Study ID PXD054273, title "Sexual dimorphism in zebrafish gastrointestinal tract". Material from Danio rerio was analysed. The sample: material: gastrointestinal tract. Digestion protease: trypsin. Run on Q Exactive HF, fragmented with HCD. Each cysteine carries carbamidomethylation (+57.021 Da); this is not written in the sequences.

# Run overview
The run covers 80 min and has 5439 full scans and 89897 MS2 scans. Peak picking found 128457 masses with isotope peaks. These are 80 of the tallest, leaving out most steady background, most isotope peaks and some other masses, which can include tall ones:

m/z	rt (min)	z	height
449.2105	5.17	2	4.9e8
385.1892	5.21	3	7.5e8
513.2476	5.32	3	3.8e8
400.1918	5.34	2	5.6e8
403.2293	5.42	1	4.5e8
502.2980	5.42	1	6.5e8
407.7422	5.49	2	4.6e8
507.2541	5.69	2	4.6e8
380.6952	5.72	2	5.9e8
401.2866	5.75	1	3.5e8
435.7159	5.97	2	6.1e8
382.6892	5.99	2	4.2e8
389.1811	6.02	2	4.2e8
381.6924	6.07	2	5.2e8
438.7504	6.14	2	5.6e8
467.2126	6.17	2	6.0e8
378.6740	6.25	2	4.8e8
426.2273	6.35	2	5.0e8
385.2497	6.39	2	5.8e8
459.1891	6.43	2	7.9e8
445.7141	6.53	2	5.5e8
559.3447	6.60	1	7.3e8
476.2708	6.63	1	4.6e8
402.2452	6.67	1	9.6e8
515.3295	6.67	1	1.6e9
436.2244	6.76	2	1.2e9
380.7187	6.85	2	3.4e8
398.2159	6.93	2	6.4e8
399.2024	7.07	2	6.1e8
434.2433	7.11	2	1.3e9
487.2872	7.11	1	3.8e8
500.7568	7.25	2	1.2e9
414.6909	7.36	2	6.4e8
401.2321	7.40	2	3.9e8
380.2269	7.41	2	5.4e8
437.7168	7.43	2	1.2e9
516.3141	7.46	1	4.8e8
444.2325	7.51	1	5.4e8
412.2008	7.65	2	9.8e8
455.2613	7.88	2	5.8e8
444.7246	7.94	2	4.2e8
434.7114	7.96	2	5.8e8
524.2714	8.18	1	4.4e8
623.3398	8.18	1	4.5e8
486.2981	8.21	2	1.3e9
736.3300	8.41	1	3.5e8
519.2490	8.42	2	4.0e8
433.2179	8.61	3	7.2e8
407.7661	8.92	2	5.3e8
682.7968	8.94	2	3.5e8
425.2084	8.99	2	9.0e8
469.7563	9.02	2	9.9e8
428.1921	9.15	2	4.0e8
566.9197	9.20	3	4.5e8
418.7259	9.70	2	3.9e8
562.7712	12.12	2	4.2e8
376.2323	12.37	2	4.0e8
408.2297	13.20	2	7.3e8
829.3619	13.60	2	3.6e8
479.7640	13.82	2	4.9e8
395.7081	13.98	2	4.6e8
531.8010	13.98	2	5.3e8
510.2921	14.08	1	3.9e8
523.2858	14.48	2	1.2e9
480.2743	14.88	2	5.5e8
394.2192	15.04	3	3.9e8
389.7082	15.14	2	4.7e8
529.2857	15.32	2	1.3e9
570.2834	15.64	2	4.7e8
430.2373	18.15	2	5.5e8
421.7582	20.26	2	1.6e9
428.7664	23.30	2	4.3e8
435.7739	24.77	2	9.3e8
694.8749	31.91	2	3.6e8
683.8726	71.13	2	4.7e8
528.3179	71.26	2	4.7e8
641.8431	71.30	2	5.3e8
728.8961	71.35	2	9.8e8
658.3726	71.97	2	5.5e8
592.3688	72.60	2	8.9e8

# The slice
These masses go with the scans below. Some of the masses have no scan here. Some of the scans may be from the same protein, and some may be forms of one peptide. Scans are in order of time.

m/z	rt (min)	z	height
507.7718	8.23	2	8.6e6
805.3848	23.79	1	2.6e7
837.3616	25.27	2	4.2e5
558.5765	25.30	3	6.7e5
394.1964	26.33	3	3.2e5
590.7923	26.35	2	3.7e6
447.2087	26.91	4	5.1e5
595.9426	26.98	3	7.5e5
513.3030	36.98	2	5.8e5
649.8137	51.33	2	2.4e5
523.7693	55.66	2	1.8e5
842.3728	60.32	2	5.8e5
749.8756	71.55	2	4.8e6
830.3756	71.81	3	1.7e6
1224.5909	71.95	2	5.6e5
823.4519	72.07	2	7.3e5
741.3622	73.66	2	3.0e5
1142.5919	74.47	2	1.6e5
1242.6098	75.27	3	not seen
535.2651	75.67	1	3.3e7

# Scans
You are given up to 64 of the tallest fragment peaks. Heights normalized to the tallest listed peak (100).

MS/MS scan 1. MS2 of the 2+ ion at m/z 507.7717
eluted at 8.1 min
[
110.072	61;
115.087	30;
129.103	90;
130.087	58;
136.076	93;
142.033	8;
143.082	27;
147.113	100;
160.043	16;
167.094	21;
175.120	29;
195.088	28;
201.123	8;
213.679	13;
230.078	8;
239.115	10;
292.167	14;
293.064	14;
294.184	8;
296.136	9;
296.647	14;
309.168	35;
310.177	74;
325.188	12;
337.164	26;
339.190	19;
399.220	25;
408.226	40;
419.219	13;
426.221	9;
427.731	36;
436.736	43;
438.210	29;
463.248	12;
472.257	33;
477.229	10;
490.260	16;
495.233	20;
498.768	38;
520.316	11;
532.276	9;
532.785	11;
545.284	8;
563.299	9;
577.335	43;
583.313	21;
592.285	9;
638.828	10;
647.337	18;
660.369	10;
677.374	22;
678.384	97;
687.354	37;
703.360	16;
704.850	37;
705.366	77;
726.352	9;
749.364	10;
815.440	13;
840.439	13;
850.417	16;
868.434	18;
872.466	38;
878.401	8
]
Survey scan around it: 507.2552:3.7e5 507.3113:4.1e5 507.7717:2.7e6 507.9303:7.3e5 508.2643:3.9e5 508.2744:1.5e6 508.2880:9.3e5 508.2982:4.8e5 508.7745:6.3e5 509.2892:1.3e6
Top hit: AAGHTGPLYK
Reliability: near certain, 99%
Other candidates: nothing close
From: Angiotensin-converting enzyme (ace2, E7F9E5)
What each peak is:
y1	147.113
y2	310.177
y4	520.316
y5	577.335
y6	678.384
y7	815.440
y7++	408.226
y8	872.466
y8++	436.736
y9++	472.257
b2	143.082
b4	337.164
b5	438.210
b6	495.233
b7	592.285
b7++	296.647
b8	705.366
b9	868.434
y1-H2O	129.103
y1-NH3	130.087
y2-H2O	292.167
y6-H2O	660.369
y7-H2O++	399.220
y8-H2O++	427.731
y9-H2O++	463.248
b6-H2O++	239.115
b8-H2O	687.354
b9-H2O	850.417
a2	115.087
a4	309.168
a8	677.374
a9	840.439
precursor-H2O++	498.768
internal GH-CO	167.094
internal GH	195.088
internal GHT	296.136
imm(H)	110.072
imm(Y)	136.076

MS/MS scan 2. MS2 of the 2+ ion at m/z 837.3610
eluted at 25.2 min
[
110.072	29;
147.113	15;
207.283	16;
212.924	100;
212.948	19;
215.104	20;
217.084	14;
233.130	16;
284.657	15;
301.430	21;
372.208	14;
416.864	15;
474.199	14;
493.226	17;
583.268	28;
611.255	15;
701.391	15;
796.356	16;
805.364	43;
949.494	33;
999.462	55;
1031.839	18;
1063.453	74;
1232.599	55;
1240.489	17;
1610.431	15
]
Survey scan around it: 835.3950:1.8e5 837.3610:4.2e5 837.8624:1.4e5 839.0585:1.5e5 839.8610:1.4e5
Top hit: DVVCHPTAWDM[Oxidation]GNR
Reliability: very likely, 90%
Other candidates: nothing close
From: Angiotensin-converting enzyme (ace2, E7F9E5)
What each peak is:
y4	493.226
y9	1063.453
b2	215.104
b4	474.199
b5	611.255
y9-CH4SO	999.462
imm(H)	110.072

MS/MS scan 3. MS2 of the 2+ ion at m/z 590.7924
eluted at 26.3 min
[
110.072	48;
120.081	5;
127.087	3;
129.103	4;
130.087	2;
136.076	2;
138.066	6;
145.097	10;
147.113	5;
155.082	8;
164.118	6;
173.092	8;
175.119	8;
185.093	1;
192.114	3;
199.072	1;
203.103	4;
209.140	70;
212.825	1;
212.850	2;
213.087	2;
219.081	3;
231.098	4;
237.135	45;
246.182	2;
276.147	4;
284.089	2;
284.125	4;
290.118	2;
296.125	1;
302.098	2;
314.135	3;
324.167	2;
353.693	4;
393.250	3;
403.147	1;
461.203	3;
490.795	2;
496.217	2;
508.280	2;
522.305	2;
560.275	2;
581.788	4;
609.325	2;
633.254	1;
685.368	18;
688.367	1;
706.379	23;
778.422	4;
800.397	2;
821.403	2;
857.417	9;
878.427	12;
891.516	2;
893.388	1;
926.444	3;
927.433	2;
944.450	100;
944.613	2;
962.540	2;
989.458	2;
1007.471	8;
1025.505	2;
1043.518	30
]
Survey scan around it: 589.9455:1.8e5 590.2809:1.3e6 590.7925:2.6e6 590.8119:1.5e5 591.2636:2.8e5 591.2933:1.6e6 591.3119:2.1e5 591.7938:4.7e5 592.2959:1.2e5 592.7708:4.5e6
Top hit: HVSGDYSFIR
Reliability: near certain, 99%
Other candidates: nothing close
From: Angiotensin-converting enzyme (ace2, E7F9E5)
What each peak is:
y1	175.119
y4	522.305
y5	685.368
y6	800.397
y7	857.417
y8	944.450
y9	1043.518
b2	237.135
b3	324.167
b5	496.217
b8	893.388
y8-H2O	926.444
y9-H2O	1025.505
a2	209.140
precursor-H2O++	581.788
imm(H)	110.072
imm(F)	120.081
imm(Y)	136.076

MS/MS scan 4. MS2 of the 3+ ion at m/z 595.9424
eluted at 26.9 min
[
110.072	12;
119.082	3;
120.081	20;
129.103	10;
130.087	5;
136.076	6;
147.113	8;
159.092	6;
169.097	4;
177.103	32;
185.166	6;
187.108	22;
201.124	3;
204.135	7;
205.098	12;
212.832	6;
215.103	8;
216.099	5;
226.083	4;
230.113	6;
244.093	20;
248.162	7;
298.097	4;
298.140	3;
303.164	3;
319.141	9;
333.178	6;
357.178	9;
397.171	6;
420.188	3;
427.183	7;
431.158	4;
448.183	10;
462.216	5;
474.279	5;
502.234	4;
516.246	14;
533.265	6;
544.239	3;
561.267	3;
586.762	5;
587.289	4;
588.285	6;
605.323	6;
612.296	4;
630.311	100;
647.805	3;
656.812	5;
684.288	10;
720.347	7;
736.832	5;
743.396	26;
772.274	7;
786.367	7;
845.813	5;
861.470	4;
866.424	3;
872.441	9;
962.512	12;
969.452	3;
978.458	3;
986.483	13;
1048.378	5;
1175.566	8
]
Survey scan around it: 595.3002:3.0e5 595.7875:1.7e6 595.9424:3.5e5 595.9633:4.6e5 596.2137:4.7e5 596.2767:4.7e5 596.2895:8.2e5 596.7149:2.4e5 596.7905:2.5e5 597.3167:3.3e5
Relative to scan 2, the neutral mass is about 112.10 Da heavier. Recurring here: that scan's b2. Shifted by that mass: that scan's y4 to 605.323 (y5 here), y9 to 1175.566 (y10 here).
Top hit: DVVCHPTAWDMGNRK
Reliability: near certain, 99%
Other candidates: nothing close
From: Angiotensin-converting enzyme (ace2, E7F9E5)
What each peak is:
y1	147.113
y4	474.279
y5	605.323
y5++	303.164
y6	720.347
y10	1175.566
y10++	588.285
y11++	656.812
y12++	736.832
y13++	786.367
b2	215.103
y1-H2O	129.103
y1-NH3	130.087
y11-H2O++	647.805
a2	187.108
imm(H)	110.072
imm(W)	159.092

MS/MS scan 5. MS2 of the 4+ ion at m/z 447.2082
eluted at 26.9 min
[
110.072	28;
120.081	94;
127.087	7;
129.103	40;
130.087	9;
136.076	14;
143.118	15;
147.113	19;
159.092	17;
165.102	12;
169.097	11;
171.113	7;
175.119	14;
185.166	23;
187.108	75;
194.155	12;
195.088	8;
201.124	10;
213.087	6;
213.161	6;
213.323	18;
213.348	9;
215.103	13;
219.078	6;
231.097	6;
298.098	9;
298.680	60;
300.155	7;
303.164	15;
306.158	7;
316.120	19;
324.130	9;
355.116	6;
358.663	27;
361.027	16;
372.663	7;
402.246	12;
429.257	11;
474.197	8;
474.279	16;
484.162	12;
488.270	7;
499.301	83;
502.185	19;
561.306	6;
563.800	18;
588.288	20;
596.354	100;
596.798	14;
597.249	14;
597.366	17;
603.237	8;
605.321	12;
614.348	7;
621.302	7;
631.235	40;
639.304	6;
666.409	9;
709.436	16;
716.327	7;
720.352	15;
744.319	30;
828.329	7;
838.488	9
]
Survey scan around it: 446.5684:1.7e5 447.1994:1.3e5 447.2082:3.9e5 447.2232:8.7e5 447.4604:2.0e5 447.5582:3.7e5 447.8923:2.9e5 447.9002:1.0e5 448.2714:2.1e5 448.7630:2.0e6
Same neutral mass as scan 4, in a different charge state and at about the same time. Recurring here: that scan's b2, y1, y4, y5, y5++, y6 and y10++.
Top hit: DVVCHPTAWDMGNRK
Reliability: near certain, 99%
Other candidates: nothing close
From: Angiotensin-converting enzyme (ace2, E7F9E5)
What each peak is:
y1	147.113
y4	474.279
y5	605.321
y5++	303.164
y6	720.352
y10++	588.288
b2	215.103
y1-H2O	129.103
y1-NH3	130.087
a2	187.108
internal TAWD	474.197
imm(H)	110.072
imm(W)	159.092
Probably co-isolated: FCGHELPPNLR, charge 3, m/z 447.22; its peaks: y1 175.119, y3 402.246, y4 499.301, b4 502.185, y5 596.354, b5 631.235, y6 709.436, b6 744.319

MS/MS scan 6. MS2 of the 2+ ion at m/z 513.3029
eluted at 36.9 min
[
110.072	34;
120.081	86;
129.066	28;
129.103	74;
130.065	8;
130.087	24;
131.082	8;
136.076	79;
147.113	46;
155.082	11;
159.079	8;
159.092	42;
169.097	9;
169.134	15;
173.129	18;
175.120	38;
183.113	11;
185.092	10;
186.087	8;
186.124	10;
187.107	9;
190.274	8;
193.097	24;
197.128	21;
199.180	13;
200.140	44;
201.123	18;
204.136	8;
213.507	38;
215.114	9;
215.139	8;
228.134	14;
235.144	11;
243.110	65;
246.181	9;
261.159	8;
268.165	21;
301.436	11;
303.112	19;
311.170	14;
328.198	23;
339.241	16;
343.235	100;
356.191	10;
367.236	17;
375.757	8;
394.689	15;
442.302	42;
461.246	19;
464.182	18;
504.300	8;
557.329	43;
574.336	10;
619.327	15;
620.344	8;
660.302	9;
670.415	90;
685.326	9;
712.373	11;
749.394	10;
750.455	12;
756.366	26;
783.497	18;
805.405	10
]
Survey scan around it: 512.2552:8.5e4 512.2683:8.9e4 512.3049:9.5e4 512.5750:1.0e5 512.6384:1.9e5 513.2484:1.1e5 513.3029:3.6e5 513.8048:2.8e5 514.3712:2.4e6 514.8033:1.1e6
Top hit: GANIIDVPVK
Reliability: near certain, 99%
Other candidates: nothing close
From: Cation-transporting ATPase 13A2 (atp13a2, A1A5E5)
What each peak is:
y1	147.113
y2	246.181
y3	343.235
y4	442.302
y5	557.329
y6	670.415
y7	783.497
b2	129.066
b3	243.110
b4	356.191
y1-H2O	129.103
y1-NH3	130.087
a3	215.114
a4	328.198
precursor-H2O++	504.300

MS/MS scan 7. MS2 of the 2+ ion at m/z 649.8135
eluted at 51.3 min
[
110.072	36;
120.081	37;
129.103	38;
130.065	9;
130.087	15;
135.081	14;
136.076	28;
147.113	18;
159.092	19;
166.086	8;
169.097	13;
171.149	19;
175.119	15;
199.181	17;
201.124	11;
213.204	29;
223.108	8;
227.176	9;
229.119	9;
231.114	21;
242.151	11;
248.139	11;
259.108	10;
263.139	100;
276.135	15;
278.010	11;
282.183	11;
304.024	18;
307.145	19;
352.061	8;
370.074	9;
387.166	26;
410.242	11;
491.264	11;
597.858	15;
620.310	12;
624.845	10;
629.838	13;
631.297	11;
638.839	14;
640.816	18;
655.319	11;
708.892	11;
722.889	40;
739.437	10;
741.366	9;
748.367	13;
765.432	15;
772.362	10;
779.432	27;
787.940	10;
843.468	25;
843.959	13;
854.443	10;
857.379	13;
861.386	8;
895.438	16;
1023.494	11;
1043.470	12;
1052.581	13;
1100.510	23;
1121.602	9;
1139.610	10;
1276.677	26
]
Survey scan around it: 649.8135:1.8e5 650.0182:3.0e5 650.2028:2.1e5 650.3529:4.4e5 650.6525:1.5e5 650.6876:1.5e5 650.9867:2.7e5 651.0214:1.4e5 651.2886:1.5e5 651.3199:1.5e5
Top hit: QFQFQEALCK
Reliability: near certain, 99%
Other candidates: nothing close
From: Angiotensin-converting enzyme (ace2, E7F9E5)
What each peak is:
y1	147.113
y2	307.145
y4	491.264
y5	620.310
y6	748.367
y7	895.438
y8	1023.494
b2	276.135
y1-H2O	129.103
y1-NH3	130.087
b2-NH3	259.108
b3-NH3	387.166
b7-H2O	861.386
a2	248.139
precursor-H2O++	640.816
imm(F)	120.081

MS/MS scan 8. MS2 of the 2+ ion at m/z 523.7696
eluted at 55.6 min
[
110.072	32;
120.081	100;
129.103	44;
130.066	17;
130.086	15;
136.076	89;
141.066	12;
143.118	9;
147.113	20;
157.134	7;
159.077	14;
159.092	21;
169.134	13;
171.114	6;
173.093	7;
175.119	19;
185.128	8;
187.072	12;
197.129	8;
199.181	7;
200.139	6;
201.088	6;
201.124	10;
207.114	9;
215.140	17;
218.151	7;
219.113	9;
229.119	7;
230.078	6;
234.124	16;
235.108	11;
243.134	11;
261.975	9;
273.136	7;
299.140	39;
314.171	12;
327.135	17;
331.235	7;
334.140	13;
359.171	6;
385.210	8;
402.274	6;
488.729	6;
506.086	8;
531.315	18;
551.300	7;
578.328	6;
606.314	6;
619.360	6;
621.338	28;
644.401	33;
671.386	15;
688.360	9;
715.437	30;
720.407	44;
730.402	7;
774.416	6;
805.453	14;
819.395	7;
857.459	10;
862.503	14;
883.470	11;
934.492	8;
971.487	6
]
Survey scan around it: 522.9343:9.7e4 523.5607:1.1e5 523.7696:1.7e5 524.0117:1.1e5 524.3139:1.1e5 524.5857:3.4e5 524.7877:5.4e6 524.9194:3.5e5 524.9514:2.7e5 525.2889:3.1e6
Top hit: YYVFEGIR
Reliability: near certain, 98%
Other candidates: nothing close
From: Cation-transporting ATPase 13A2 (atp13a2, A1A5E5)
What each peak is:
y1	175.119
y5	621.338
y6	720.407
y7	883.470
b2	327.135
a2	299.140
internal FEG	334.140
imm(F)	120.081
imm(Y)	136.076

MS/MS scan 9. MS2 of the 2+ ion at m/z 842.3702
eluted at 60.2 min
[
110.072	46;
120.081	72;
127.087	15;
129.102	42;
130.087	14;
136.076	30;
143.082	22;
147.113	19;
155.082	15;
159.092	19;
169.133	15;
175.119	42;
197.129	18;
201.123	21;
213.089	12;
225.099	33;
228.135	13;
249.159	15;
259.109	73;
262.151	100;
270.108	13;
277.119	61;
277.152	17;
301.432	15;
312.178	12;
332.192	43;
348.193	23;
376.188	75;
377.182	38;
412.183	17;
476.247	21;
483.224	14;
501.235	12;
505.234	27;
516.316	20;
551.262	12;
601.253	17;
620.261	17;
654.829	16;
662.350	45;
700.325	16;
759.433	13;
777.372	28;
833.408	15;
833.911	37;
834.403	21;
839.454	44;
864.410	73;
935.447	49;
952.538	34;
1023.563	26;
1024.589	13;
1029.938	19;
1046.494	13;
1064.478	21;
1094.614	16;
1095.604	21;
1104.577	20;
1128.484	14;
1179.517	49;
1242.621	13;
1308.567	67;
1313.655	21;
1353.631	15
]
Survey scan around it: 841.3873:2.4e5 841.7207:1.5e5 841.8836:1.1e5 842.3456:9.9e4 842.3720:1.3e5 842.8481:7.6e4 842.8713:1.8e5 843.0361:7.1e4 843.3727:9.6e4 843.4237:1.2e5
Top hit: [Acetyl]-SFVEDEASDSVVDSR
Reliability: near certain, 99%
Other candidates: nothing close
From: Nucleophosmin/nucleoplasmin, 3 (npm3, Q5BLA5)
What each peak is:
y1	175.119
y2	262.151
y3	377.182
y4	476.247
y6	662.350
y7	777.372
y8	864.410
y9	935.447
y10	1064.478
y11	1179.517
y12	1308.567
b2	277.119
b3	376.188
b4	505.234
b5	620.261
y10-H2O	1046.494
b2-H2O	259.109
a3	348.193
imm(F)	120.081

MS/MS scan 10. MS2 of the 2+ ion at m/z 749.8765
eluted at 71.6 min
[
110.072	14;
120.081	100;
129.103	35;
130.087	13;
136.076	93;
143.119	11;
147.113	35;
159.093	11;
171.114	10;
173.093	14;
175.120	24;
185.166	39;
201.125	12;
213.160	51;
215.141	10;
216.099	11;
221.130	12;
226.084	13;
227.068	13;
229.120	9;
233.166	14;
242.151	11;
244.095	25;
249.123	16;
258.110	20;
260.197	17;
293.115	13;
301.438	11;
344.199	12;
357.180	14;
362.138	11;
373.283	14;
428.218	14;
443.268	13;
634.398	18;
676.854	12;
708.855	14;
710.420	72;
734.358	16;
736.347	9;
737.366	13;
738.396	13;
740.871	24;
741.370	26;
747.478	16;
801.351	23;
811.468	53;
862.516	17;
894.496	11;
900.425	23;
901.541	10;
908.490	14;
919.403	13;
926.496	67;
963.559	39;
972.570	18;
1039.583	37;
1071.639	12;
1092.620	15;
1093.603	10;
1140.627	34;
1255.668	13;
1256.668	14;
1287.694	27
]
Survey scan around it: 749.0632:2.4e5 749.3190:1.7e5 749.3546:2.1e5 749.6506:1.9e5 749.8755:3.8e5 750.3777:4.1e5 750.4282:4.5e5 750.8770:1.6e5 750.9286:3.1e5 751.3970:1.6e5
Top hit: QDYETDINFLLK
Reliability: near certain, 99%
Other candidates: nothing close
From: Angiotensin-converting enzyme (ace2, E7F9E5)
What each peak is:
y1	147.113
y2	260.197
y3	373.283
y5	634.398
y6	747.478
y7	862.516
y8	963.559
y9	1092.620
y10	1255.668
b2	244.095
y1-H2O	129.103
y1-NH3	130.087
y11-H2O++	676.854
b2-H2O	226.084
b2-NH3	227.068
a2	216.099
precursor-H2O++	740.871
precursor-NH3++	741.370
imm(F)	120.081
imm(Y)	136.076
y10 13C	1256.668
Probably co-isolated: LVFTLDTPPVLER, charge 2, m/z 750.43; its peaks: y1 175.120, b2 213.160, y6 710.420, y7 811.468, y8 926.496, y9 1039.583

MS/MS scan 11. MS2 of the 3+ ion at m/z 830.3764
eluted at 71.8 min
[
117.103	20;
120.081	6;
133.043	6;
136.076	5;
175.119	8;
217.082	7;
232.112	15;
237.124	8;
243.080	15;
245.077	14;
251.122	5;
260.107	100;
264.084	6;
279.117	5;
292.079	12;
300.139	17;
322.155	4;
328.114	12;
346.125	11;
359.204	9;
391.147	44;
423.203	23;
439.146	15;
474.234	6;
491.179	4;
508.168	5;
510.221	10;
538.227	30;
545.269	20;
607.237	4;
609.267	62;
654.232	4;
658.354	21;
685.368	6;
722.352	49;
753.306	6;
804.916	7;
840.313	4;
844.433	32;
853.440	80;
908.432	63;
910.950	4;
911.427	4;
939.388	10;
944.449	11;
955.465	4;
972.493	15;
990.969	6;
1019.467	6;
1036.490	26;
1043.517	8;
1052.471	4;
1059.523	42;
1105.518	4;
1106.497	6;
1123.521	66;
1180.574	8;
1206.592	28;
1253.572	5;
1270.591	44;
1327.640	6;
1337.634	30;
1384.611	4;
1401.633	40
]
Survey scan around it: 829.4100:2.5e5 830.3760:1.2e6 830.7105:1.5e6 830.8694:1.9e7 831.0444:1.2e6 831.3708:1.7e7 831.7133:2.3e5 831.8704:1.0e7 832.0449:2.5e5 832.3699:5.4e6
Relative to scan 3, this peptide measures about 1308.54 Da heavier. Shared peaks include that scan's y1, y5, y8 and y9.
Top hit: DETYCDPPALFHVSGDYSFIR
Reliability: near certain, 99%
Other candidates: nothing close
From: Angiotensin-converting enzyme (ace2, E7F9E5)
What each peak is:
y1	175.119
y5	685.368
y8	944.449
y9	1043.517
y10	1180.574
y11	1327.640
y14++	804.916
y15++	853.440
y16++	910.950
y17++	990.969
b2	245.077
b3	346.125
y15-H2O++	844.433
b3-H2O	328.114
b4-H2O	491.179
a2	217.082
imm(F)	120.081
imm(C(cam))	133.043
imm(Y)	136.076
Probably co-isolated: VCMFSQWIADTM[Oxidation]R, charge 2, m/z 830.87; its peaks: b2 260.107, y2 322.155, b3 391.147, y3 423.203, y4 538.227, y5 609.267, y6 722.352, b6 753.306, y7 908.432, b7 939.388, y8 1036.490, b8 1052.471, y9 1123.521, y10 1270.591, y11 1401.633

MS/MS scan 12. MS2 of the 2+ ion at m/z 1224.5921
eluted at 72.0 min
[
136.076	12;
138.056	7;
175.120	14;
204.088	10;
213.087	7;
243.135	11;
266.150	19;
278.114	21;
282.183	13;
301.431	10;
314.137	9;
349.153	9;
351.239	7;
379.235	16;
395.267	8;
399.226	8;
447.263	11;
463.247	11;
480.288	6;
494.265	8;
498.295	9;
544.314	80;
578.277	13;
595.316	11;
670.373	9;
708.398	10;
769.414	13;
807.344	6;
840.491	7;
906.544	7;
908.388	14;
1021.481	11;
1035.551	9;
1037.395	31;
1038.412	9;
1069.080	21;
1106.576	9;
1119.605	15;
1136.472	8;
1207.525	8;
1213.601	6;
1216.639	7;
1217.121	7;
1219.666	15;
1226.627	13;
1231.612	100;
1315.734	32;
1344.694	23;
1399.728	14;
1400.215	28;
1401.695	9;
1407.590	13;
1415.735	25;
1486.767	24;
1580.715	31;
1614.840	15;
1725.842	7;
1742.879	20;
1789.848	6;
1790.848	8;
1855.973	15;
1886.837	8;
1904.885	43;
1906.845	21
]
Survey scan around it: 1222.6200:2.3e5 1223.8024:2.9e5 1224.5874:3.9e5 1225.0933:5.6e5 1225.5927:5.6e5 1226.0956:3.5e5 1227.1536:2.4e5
Top hit: ELVGVAEAVPRDETYCDPPALF
Reliability: very likely, 90%
Other candidates: nothing close
From: Angiotensin-converting enzyme (ace2, E7F9E5)
What each peak is:
y4	447.263
y5	544.314
y13	1580.715
b2	243.135
b4	399.226
b5	498.295
b8	769.414
b16	1789.848
b17	1904.885
b5-H2O	480.288
internal PPA	266.150
internal PAL	282.183
internal PPAL	379.235
imm(Y)	136.076
b16 13C	1790.848

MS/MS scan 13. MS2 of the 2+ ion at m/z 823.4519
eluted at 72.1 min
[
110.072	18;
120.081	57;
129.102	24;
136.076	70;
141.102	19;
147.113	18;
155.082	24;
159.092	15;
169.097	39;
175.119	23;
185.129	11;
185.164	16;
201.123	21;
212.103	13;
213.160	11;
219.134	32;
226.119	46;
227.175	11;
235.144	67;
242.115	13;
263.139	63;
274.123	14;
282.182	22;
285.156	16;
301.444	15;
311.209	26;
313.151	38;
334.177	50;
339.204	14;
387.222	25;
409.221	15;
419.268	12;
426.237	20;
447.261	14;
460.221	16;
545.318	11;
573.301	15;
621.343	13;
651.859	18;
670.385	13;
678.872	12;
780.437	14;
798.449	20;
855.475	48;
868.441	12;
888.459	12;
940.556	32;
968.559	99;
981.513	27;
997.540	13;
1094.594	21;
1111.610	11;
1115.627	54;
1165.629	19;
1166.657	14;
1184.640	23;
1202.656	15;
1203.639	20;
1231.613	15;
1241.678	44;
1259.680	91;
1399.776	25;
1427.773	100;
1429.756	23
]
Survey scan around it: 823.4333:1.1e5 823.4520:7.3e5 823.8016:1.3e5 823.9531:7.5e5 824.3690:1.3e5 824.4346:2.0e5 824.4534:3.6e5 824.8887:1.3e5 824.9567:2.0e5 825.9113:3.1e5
Top hit: VYAILTHGIFSGPAIS
Reliability: near certain, 99%
Other candidates: nothing close
From: Ribose-phosphate pyrophosphokinase 1 (prps1a, Q4KME9)
What each peak is:
y2	219.134
y4	387.222
b2	263.139
b3	334.177
b4	447.261
b7	798.449
b8	855.475
b9	968.559
b10	1115.627
b11	1202.656
b12	1259.680
b13++	678.872
b14	1427.773
y2-H2O	201.123
y5-H2O	426.237
b7-H2O	780.437
b11-H2O	1184.640
b12-H2O	1241.678
b12-H2O++	621.343
a2	235.144
a4	419.268
a14	1399.776
internal PA-CO	141.102
internal GP	155.082
internal PA	169.097
internal AI	185.129
internal GPA	226.119
internal IL	227.175
internal SGP	242.115
internal PAI	282.182
internal SGPA	313.151
internal GPAI	339.204
internal LTHG	409.221
imm(H)	110.072
imm(F)	120.081
imm(Y)	136.076

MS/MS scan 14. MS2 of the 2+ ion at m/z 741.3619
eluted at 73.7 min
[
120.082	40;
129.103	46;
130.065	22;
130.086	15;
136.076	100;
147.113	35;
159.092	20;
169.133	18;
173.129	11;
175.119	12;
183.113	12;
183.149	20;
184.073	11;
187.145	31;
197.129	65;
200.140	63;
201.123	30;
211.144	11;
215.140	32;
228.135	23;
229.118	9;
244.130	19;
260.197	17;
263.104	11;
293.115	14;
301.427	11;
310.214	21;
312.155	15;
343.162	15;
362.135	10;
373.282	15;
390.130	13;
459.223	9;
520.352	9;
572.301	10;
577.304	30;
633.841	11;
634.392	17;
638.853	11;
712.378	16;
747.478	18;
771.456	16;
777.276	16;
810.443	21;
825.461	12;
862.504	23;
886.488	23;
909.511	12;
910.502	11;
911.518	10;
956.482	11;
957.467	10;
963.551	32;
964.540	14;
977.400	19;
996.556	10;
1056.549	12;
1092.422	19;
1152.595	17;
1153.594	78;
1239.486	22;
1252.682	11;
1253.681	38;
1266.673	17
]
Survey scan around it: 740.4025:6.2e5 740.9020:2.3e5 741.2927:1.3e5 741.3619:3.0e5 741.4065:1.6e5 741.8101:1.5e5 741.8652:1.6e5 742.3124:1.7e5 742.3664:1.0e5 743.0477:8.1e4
Compared with scan 10, this peptide measures about 17.03 Da lighter. Recurring here: that scan's y1, y2, y3, y5, y6, y7 and y8.
Top hit: [Gln->pyro-Glu]-QDYETDINFLLK
Reliability: near certain, 99%
Other candidates: nothing close
From: Angiotensin-converting enzyme (ace2, E7F9E5)
What each peak is:
y1	147.113
y2	260.197
y3	373.282
y4	520.352
y5	634.392
y6	747.478
y7	862.504
y8	963.551
b3	390.130
y1-H2O	129.103
y1-NH3	130.086
b9-NH3	1092.422
a3	362.135
internal DIN	343.162
imm(F)	120.082
imm(Y)	136.076

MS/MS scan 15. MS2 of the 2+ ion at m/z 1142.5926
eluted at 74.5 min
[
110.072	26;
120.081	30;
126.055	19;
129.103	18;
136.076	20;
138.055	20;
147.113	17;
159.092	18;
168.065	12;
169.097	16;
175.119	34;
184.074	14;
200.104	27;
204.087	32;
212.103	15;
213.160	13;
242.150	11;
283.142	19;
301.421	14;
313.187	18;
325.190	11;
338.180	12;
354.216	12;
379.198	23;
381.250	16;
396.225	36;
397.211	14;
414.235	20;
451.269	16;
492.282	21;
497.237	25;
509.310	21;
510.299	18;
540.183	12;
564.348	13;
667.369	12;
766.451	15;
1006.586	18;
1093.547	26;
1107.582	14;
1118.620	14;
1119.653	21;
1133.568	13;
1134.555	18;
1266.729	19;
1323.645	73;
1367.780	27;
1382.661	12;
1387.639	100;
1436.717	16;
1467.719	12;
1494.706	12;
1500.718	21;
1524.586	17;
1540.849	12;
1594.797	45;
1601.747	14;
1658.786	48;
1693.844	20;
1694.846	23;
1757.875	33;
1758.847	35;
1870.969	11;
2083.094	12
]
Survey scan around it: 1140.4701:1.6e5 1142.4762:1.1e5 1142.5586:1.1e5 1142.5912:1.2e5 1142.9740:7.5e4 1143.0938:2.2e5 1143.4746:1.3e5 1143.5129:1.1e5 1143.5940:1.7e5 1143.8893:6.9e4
Top hit: QALTIVGTLPFTYM[Oxidation]LEEWR
Reliability: near certain, 99%
Other candidates: nothing close
From: Angiotensin-converting enzyme (ace2, E7F9E5)
What each peak is:
y1	175.119
y10	1387.639
y11	1500.718
y13	1658.786
y14	1757.875
y15	1870.969
b2	200.104
b3	313.187
b4	414.235
y10-CH4SO	1323.645
y11-CH4SO	1436.717
y13-CH4SO	1594.797
b4-H2O	396.225
b4-NH3	397.211
b5-H2O	509.310
b5-NH3	510.299
b8-H2O	766.451
imm(F)	120.081
imm(Y)	136.076
imm(W)	159.092

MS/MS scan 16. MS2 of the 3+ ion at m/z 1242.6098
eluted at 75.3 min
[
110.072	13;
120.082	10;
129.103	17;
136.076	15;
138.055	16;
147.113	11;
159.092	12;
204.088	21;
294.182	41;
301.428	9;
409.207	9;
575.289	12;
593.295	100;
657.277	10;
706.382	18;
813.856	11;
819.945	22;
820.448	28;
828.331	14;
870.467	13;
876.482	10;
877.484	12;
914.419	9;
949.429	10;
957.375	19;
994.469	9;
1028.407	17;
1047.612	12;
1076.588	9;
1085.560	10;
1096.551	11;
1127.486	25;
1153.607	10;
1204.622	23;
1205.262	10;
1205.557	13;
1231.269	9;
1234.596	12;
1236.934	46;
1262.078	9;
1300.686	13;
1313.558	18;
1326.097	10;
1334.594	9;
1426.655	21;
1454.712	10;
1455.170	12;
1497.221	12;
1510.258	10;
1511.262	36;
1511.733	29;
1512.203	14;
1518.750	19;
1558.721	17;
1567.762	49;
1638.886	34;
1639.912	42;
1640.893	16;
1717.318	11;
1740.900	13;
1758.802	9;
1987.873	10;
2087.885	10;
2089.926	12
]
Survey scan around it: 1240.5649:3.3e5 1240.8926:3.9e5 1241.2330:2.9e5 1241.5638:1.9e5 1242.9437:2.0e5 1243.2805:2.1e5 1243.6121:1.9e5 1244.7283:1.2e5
Top hit: DGANEGFHEAVGEIMSLSAATPSHLQSLGLLPSDFK
Reliability: very likely, 90%
Other candidates: nothing close
From: Angiotensin-converting enzyme (ace2, E7F9E5)
What each peak is:
y1	147.113
y2	294.182
y3	409.207
y5	593.295
y6	706.382
y8	876.482
y10	1076.588
y15	1638.886
y15++	819.945
y16++	870.467
b8	828.331
b9	957.375
b10	1028.407
b11	1127.486
b13	1313.558
b13++	657.277
y1-H2O	129.103
y5-H2O	575.289
b16-H2O++	813.856
b19-H2O++	949.429
precursor-NH3+++	1236.934
imm(H)	110.072
imm(F)	120.082
y15++ 13C	820.448

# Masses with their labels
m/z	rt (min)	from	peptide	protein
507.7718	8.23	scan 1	AAGHTGPLYK	ace2
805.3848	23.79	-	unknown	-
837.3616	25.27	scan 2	DVVCHPTAWDM[Oxidation]GNR	ace2
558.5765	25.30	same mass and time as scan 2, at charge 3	DVVCHPTAWDM[Oxidation]GNR	ace2
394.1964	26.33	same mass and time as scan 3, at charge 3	HVSGDYSFIR	ace2
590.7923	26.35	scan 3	HVSGDYSFIR	ace2
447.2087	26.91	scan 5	DVVCHPTAWDMGNRK	ace2
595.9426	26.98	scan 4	DVVCHPTAWDMGNRK	ace2
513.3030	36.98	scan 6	GANIIDVPVK	atp13a2
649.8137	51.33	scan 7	QFQFQEALCK	ace2
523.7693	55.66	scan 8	YYVFEGIR	atp13a2
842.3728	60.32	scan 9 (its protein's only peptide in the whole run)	[Acetyl]-SFVEDEASDSVVDSR	npm3 (rests on one peptide)
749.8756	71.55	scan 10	QDYETDINFLLK	ace2
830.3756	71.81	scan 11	DETYCDPPALFHVSGDYSFIR	ace2
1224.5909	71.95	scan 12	ELVGVAEAVPRDETYCDPPALF	ace2
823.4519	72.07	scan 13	VYAILTHGIFSGPAIS	prps1a
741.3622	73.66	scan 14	[Gln->pyro-Glu]-QDYETDINFLLK	ace2
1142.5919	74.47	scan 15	QALTIVGTLPFTYM[Oxidation]LEEWR	ace2
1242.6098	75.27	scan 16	DGANEGFHEAVGEIMSLSAATPSHLQSLGLLPSDFK	ace2
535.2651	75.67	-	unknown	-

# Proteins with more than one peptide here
- Scans 1, 2, 3, 4, 5, 7, 10, 11, 12, 14, 15 and 16: 10 peptides of Angiotensin-converting enzyme (ace2, E7F9E5). These scans cover residues 339-353, 393-459, 482-513 and 521-540 of its 818 residues.
- Scans 6 and 8: 2 peptides of Cation-transporting ATPase 13A2 (atp13a2, A1A5E5). These scans cover residues 143-150 and 195-204 of its 1170 residues.